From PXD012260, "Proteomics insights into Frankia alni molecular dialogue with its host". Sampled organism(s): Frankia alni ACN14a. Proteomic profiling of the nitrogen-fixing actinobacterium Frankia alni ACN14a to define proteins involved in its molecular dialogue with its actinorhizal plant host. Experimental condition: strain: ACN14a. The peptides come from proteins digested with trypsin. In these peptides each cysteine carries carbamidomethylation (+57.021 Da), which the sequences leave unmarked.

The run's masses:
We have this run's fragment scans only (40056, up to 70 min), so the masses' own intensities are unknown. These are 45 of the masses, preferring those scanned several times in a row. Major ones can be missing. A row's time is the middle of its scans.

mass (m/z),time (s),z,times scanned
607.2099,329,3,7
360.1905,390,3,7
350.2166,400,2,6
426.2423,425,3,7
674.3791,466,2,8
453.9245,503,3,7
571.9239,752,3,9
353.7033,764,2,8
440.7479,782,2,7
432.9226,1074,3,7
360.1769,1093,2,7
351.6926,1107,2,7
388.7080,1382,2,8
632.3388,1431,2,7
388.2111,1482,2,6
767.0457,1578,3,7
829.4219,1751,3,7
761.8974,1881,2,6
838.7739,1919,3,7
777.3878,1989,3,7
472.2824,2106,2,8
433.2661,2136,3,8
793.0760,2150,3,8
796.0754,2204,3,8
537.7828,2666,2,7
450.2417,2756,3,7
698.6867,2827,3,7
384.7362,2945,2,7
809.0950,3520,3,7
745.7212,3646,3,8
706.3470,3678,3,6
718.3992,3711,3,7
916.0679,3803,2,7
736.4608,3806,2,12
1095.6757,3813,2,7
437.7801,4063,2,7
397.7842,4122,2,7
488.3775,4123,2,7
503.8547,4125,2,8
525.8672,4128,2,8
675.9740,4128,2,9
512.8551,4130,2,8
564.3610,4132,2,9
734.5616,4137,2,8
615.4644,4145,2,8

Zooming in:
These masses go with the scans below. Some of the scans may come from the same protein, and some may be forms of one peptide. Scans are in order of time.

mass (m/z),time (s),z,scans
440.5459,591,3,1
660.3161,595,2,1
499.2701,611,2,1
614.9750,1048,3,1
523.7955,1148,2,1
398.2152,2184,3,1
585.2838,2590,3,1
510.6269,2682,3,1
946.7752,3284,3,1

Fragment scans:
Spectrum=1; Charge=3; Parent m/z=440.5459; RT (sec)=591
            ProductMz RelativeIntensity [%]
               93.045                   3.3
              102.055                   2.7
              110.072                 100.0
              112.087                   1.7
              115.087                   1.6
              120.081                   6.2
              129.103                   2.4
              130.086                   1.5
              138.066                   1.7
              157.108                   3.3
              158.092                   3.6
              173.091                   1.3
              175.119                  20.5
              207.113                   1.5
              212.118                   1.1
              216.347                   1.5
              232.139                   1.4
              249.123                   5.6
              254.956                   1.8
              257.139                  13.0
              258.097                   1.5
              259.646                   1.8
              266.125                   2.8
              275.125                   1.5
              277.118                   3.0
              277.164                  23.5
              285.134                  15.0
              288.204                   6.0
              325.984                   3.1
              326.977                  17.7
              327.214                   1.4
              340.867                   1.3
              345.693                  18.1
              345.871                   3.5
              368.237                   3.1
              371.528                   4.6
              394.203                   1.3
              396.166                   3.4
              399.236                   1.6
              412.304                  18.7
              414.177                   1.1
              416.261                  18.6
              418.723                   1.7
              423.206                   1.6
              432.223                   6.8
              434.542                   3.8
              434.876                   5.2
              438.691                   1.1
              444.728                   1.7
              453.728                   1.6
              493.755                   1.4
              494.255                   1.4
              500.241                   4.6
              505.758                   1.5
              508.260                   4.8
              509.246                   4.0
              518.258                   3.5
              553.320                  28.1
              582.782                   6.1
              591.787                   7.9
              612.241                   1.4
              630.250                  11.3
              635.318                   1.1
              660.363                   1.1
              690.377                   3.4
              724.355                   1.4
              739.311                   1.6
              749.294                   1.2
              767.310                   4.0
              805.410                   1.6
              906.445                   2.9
Ranked matches:
  HFETDHHQIR: 99%
From: asparagine synthase (glutamine-hydrolyzing) (FRAAL4488, Q0RHA1)
Fragment matches: y1 175.119, y2 288.204, y3 416.261, y4 553.320, y4++ 277.164, y5 690.377, y5++ 345.693, y6 805.410, y7 906.445, y7++ 453.728, y8++ 518.258, y9++ 591.787, b2 285.134, b3 414.177, b5 630.250, b6 767.310, y1-H2O 157.108, y1-NH3 158.092, y3-NH3 399.236, y6-H2O++ 394.203, y7-H2O++ 444.728, y8-H2O++ 509.246, y9-H2O++ 582.782, b3-H2O 396.166, b5-H2O 612.241, b6-H2O 749.294, a2 257.139, a6 739.311, p-H2O+++ 434.542, p-NH3+++ 434.876, FE-CO internal 249.123, HQ internal 266.125, HH internal 275.125, FE internal 277.118, immonium E 102.055, immonium H 110.072, immonium R-NH3 112.087, immonium F 120.081

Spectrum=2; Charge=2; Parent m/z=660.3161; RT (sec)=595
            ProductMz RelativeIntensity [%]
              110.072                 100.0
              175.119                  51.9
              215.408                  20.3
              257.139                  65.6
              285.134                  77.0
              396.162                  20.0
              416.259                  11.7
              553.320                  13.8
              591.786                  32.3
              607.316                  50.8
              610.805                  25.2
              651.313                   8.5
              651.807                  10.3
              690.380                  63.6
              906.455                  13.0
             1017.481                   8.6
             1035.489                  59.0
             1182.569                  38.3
Same neutral mass as scan 1, in a different charge state and at about the same time. Recurring here: scan 1's b2, y1, y3, y4, y5, y7 and y9++.
Ranked matches:
  HFETDHHQIR: 99%
From: asparagine synthase (glutamine-hydrolyzing) (FRAAL4488, Q0RHA1)
Fragment matches: y1 175.119, y3 416.259, y4 553.320, y5 690.380, y7 906.455, y8 1035.489, y9 1182.569, y9++ 591.786, b2 285.134, y8-H2O 1017.481, b3-H2O 396.162, a2 257.139, p-H2O++ 651.313, p-NH3++ 651.807, immonium H 110.072

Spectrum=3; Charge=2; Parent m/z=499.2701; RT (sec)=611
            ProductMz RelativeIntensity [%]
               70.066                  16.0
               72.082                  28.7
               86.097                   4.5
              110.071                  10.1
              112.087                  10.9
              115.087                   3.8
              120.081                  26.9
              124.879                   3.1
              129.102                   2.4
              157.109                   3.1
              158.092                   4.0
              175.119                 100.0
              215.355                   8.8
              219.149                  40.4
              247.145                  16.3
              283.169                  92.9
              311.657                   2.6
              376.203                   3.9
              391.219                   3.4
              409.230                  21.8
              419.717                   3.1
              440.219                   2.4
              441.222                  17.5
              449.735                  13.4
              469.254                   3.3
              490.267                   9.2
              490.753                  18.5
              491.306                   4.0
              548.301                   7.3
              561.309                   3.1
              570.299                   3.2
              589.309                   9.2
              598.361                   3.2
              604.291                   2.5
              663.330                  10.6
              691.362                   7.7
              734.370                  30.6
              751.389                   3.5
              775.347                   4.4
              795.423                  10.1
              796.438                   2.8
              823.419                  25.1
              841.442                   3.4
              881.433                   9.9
Ranked matches:
  VFADRPHR: 98%
From: asparagine synthase (glutamine-hydrolyzing) (FRAAL4488, Q0RHA1)
Fragment matches: y1 175.119, y3 409.230, y4++ 283.169, y6 751.389, y6++ 376.203, y7++ 449.735, b2 247.145, b5 589.309, b7 823.419, y1-H2O 157.109, y1-NH3 158.092, y3-H2O 391.219, y4-NH3 548.301, y5-NH3 663.330, y6-NH3 734.370, y7-NH3 881.433, y7-NH3++ 441.222, a2 219.149, a7 795.423, p-H2O++ 490.267, p-NH3++ 490.753, immonium P 70.066, immonium V 72.082, immonium H 110.071, immonium R-NH3 112.087, immonium F 120.081

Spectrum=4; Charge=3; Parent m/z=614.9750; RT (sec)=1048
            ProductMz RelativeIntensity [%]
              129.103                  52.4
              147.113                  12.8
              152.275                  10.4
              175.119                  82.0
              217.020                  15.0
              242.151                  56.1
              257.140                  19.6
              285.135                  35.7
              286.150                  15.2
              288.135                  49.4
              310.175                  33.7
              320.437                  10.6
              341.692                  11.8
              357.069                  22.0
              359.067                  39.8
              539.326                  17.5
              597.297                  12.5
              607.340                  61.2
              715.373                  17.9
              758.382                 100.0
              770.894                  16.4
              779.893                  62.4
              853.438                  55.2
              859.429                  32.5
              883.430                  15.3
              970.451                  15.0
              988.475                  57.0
Compared with scan 2, the neutral mass is about 523.29 Da heavier. The peaks in common include that scan's b2 and y1. Shifted by that mass, divided by the ion's charge: that scan's y9++ to 853.438 (y14++ here).
Ranked matches:
  HFETDHHQIRVPGNR: 90%
From: asparagine synthase (glutamine-hydrolyzing) (FRAAL4488, Q0RHA1)
Fragment matches: y1 175.119, y10++ 607.340, y12++ 715.373, y13++ 779.893, y14++ 853.438, b2 285.135, y13-H2O++ 770.894, a2 257.140

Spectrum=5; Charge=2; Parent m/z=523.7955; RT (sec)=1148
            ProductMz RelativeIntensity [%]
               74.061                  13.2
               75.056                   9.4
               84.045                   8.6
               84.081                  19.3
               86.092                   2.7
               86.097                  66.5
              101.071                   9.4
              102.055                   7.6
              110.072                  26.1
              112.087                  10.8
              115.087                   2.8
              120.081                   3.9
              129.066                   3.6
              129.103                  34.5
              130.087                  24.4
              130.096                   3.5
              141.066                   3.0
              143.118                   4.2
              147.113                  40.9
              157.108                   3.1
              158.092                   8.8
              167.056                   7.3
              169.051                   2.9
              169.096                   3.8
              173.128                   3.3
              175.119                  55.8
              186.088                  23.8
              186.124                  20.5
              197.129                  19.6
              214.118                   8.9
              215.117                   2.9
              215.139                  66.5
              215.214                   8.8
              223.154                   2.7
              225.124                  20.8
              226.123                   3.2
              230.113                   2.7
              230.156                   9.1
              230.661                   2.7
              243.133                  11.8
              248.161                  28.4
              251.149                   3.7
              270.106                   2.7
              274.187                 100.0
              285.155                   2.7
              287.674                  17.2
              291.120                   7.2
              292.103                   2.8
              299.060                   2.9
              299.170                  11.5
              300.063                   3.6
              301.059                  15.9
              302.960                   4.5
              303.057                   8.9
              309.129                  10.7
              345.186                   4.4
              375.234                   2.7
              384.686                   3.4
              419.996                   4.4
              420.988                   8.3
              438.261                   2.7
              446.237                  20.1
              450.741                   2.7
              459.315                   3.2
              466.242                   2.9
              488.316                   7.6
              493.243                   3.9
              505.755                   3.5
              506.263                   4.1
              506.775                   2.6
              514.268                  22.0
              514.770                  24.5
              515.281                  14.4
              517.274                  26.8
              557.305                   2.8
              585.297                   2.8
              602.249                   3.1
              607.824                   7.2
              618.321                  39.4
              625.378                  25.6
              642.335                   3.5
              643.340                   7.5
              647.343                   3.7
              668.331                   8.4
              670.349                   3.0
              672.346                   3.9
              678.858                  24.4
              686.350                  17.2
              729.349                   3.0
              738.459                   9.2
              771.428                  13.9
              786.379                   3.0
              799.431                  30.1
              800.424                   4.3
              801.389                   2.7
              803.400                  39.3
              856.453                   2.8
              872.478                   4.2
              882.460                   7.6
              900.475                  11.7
Ranked matches:
  GNHLHLLSR: 99%
From: Non-ribosomal peptide synthetase (FRAAL4157, Q0RI72)
Fragment matches: y1 175.119, y3 375.234, y4 488.316, y5 625.378, y6 738.459, y7++ 438.261, b3 309.129, b6 672.346, b8 872.478, y1-H2O 157.108, y1-NH3 158.092, b3-H2O 291.120, b3-NH3 292.103, p-NH3++ 515.281, immonium L/I 86.097, immonium H 110.072, immonium R-NH3 112.087
Probable second peptide in the scan: ELGQTAGDVR/2 at m/z 523.27, with b2 243.133, y2 274.187, y4 446.237, y5 517.274, y6 618.321, y8 803.400

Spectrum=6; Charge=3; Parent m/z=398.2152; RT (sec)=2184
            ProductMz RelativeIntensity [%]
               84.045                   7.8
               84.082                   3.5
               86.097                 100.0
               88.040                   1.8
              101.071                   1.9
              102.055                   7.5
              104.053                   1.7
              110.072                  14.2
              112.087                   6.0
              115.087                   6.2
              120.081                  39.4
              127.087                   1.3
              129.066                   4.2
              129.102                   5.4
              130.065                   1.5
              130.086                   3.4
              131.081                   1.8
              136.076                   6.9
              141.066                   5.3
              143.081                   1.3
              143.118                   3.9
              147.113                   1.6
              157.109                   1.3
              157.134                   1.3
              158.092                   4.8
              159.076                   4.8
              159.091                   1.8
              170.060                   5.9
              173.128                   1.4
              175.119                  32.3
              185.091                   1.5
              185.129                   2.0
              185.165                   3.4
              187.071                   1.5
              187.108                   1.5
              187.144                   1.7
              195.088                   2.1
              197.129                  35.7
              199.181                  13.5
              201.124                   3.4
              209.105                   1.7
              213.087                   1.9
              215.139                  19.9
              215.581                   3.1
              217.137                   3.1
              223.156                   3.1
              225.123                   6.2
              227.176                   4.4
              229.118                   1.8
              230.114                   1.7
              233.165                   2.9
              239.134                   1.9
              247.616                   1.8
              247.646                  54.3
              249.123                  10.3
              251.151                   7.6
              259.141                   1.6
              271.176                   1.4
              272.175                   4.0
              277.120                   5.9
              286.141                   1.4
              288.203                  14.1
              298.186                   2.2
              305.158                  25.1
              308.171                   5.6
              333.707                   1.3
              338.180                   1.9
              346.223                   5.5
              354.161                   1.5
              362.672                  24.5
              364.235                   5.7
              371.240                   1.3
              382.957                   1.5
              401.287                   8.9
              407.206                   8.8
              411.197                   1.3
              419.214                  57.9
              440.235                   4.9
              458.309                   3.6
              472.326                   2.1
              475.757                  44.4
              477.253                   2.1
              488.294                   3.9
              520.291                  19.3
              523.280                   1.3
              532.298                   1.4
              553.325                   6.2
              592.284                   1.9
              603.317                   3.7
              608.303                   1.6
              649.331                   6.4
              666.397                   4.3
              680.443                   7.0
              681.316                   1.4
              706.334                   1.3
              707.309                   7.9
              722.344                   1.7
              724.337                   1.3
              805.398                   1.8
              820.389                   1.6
Ranked matches:
  ELLLDDYRR: 99%
From: Non-ribosomal peptide synthetase (FRAAL4157, Q0RI72)
Fragment matches: y1 175.119, y3++ 247.646, y4++ 305.158, y5 724.337, y5++ 362.672, y6++ 419.214, y7++ 475.757, y8++ 532.298, y1-H2O 157.109, y1-NH3 158.092, y3-NH3 477.253, y3-NH3++ 239.134, y4-NH3 592.284, y5-NH3 707.309, y5-NH3++ 354.161, y6-NH3 820.389, b2-H2O 225.123, a1 102.055, a2 215.139, LL-CO internal 199.181, LD-CO internal 201.124, LL internal 227.176, LD internal 229.118, immonium E-H2O 84.045, immonium L/I 86.097, immonium D 88.040, immonium R-NH3 112.087, immonium Y 136.076

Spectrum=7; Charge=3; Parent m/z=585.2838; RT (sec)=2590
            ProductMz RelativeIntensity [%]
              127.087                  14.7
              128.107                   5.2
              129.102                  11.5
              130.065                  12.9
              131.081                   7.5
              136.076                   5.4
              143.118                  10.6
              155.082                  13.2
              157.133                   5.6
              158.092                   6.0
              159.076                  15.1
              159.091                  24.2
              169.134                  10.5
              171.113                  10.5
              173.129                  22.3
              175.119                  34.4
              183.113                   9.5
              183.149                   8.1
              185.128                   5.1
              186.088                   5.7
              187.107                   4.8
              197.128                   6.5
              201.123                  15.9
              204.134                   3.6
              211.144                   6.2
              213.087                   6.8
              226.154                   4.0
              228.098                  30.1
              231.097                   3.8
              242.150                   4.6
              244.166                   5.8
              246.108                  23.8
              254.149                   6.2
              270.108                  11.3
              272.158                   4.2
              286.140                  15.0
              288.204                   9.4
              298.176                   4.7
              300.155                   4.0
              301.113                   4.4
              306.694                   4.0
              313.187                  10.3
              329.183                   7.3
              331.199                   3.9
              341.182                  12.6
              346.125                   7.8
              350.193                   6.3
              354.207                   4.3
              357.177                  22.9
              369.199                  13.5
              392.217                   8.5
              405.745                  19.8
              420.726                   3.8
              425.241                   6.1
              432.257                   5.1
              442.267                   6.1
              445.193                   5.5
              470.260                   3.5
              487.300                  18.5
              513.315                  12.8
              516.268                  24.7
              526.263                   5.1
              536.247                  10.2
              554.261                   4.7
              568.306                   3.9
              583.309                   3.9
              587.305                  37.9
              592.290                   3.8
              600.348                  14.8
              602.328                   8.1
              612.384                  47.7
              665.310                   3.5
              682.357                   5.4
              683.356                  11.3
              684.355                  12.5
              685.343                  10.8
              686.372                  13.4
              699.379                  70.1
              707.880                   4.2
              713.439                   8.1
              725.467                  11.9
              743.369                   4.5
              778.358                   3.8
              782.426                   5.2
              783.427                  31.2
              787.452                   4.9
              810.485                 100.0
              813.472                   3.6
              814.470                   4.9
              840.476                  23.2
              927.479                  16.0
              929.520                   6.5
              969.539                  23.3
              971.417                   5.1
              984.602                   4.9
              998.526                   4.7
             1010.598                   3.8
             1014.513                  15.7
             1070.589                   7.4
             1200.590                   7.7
Ranked matches:
  GPDGAGVWSSGPVAFGHR: 99%
From: asparagine synthase (glutamine-hydrolyzing) (FRAAL4488, Q0RHA1)
Fragment matches: y1 175.119, y3 369.199, y4 516.268, y5 587.305, y6 686.372, y7 783.427, y7++ 392.217, y8++ 420.726, y9 927.479, y10 1014.513, y11 1200.590, b2 155.082, b3 270.108, b7 554.261, b11 971.417, y1-NH3 158.092, y11-NH3++ 592.290, b7-H2O 536.247, a2 127.087, a7 526.263, GAG internal 186.088, GPV internal 254.149, DGAG internal 301.113, SGPV internal 341.182, immonium W 159.091

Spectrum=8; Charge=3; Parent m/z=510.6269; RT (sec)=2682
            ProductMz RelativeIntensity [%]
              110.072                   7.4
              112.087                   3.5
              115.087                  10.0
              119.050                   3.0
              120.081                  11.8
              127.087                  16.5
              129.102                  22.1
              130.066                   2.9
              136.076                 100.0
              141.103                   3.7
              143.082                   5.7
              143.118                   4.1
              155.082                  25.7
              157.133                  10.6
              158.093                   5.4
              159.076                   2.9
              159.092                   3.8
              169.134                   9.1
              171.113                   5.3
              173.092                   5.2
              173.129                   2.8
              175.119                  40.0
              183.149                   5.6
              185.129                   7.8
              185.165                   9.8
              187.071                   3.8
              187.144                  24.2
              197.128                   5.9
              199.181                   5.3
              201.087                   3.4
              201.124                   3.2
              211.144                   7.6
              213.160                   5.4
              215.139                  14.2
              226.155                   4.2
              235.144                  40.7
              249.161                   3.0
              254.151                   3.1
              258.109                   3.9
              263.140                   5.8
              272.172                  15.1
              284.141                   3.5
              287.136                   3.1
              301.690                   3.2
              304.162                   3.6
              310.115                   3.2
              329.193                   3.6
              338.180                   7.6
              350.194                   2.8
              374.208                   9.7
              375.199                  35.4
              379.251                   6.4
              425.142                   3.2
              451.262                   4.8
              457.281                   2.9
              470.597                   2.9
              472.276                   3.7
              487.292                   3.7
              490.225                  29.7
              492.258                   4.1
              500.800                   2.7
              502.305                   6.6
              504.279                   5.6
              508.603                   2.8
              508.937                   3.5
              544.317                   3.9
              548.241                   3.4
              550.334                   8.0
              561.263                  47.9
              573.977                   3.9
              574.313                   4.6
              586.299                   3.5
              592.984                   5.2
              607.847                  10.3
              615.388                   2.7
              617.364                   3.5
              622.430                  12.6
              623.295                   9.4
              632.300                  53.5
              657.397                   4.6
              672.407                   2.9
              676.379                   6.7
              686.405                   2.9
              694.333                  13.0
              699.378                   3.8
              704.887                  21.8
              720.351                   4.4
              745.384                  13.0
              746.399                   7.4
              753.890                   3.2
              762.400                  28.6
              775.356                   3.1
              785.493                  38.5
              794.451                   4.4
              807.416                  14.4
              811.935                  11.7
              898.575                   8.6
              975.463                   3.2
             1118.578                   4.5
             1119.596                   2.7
Ranked matches:
  LGIKPLYLAADAER: 99%
From: asparagine synthase (glutamine-hydrolyzing) (FRAAL4488, Q0RHA1)
Fragment matches: y1 175.119, y2 304.162, y3 375.199, y4 490.225, y5 561.263, y6 632.300, y7 745.384, y10 1118.578, b2 171.113, b6 622.430, b7 785.493, b8 898.575, y1-NH3 158.093, y2-NH3 287.136, a2 143.118, AA-CO internal 115.087, AA internal 143.082, LA-CO internal 157.133, AD-CO internal 159.076, AE-CO internal 173.092, PL-CO internal 183.149, LA internal 185.129, AD internal 187.071, AE internal 201.087, PL internal 211.144, KP internal 226.155, AAD internal 258.109, PLY internal 374.208, PLYL internal 487.292, KPLY internal 502.305, immonium R-NH3 112.087, immonium Y 136.076

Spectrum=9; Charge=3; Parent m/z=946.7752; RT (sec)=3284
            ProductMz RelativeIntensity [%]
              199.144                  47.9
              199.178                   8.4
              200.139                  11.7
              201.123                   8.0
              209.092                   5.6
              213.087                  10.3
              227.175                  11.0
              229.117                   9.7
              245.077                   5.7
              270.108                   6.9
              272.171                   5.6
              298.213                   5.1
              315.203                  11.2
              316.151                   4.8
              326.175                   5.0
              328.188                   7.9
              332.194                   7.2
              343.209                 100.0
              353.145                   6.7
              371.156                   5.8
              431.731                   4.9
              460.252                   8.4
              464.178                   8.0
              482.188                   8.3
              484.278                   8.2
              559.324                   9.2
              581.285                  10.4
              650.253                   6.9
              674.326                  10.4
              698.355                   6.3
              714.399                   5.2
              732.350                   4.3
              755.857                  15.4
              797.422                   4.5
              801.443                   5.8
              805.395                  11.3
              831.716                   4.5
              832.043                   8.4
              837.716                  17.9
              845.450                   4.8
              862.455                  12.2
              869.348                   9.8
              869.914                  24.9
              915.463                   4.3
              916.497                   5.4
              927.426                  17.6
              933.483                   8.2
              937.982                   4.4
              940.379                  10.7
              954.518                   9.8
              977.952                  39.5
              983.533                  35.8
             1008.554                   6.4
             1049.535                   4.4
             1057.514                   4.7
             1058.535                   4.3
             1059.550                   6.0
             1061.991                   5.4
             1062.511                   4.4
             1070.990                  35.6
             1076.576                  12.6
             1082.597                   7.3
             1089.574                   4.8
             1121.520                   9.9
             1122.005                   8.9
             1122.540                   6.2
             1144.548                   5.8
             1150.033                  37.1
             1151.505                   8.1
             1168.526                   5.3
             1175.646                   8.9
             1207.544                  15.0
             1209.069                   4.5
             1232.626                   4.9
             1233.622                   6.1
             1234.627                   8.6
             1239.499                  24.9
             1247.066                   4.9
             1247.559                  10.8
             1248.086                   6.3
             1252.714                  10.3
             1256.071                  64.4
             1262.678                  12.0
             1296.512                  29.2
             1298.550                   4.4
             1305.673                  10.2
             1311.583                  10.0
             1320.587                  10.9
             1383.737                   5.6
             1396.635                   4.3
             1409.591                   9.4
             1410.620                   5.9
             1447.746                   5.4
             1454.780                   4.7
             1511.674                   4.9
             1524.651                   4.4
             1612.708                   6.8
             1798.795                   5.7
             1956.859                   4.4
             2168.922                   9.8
Ranked matches:
  VVEPDGTWTDEVYWSPDFTRDPAR: 99%
From: asparagine synthase (glutamine-hydrolyzing) (FRAAL4488, Q0RHA1)
Fragment matches: y3 343.209, y7 862.455, y7++ 431.731, y10++ 581.285, y11++ 674.326, y12++ 755.857, y13++ 805.395, y14++ 869.914, y15++ 927.426, y16++ 977.952, y17++ 1070.990, y18++ 1121.520, y19++ 1150.033, y20++ 1207.544, y21++ 1256.071, y21+++ 837.716, y22++ 1320.587, b2 199.144, b3 328.188, y6-NH3 698.355, y9-NH3 1057.514, y10-NH3 1144.548, y17-H2O++ 1061.991, y21-H2O++ 1247.066, y21-NH3++ 1247.559, y22-H2O++ 1311.583, VE-CO internal 201.123, PD internal 213.087, VE internal 229.117, DE internal 245.077, PDG internal 270.108, PDGT internal 371.156

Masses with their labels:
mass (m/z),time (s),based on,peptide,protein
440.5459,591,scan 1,HFETDHHQIR,asparagine synthase (glutamine-hydrolyzing) (Q0RHA1)
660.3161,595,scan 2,HFETDHHQIR,asparagine synthase (glutamine-hydrolyzing) (Q0RHA1)
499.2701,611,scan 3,VFADRPHR,asparagine synthase (glutamine-hydrolyzing) (Q0RHA1)
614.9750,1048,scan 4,HFETDHHQIRVPGNR,asparagine synthase (glutamine-hydrolyzing) (Q0RHA1)
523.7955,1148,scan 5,GNHLHLLSR,Non-ribosomal peptide synthetase (Q0RI72)
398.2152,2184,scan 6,ELLLDDYRR,Non-ribosomal peptide synthetase (Q0RI72)
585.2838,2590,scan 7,GPDGAGVWSSGPVAFGHR,asparagine synthase (glutamine-hydrolyzing) (Q0RHA1)
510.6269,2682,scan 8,LGIKPLYLAADAER,asparagine synthase (glutamine-hydrolyzing) (Q0RHA1)
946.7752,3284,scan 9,VVEPDGTWTDEVYWSPDFTRDPAR,asparagine synthase (glutamine-hydrolyzing) (Q0RHA1)

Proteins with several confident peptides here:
- Scans 1, 2, 3, 4, 7, 8 and 9: 6 peptides of asparagine synthase (glutamine-hydrolyzing) (FRAAL4488, Q0RHA1). These scans cover residues 4-21, 115-128, 183-206, 288-302 and 374-381 of its 567 residues.
- Scans 5 and 6: 2 peptides of Non-ribosomal peptide synthetase (FRAAL4157, Q0RI72). These scans cover residues 872-880 and 916-924 of its 1130 residues.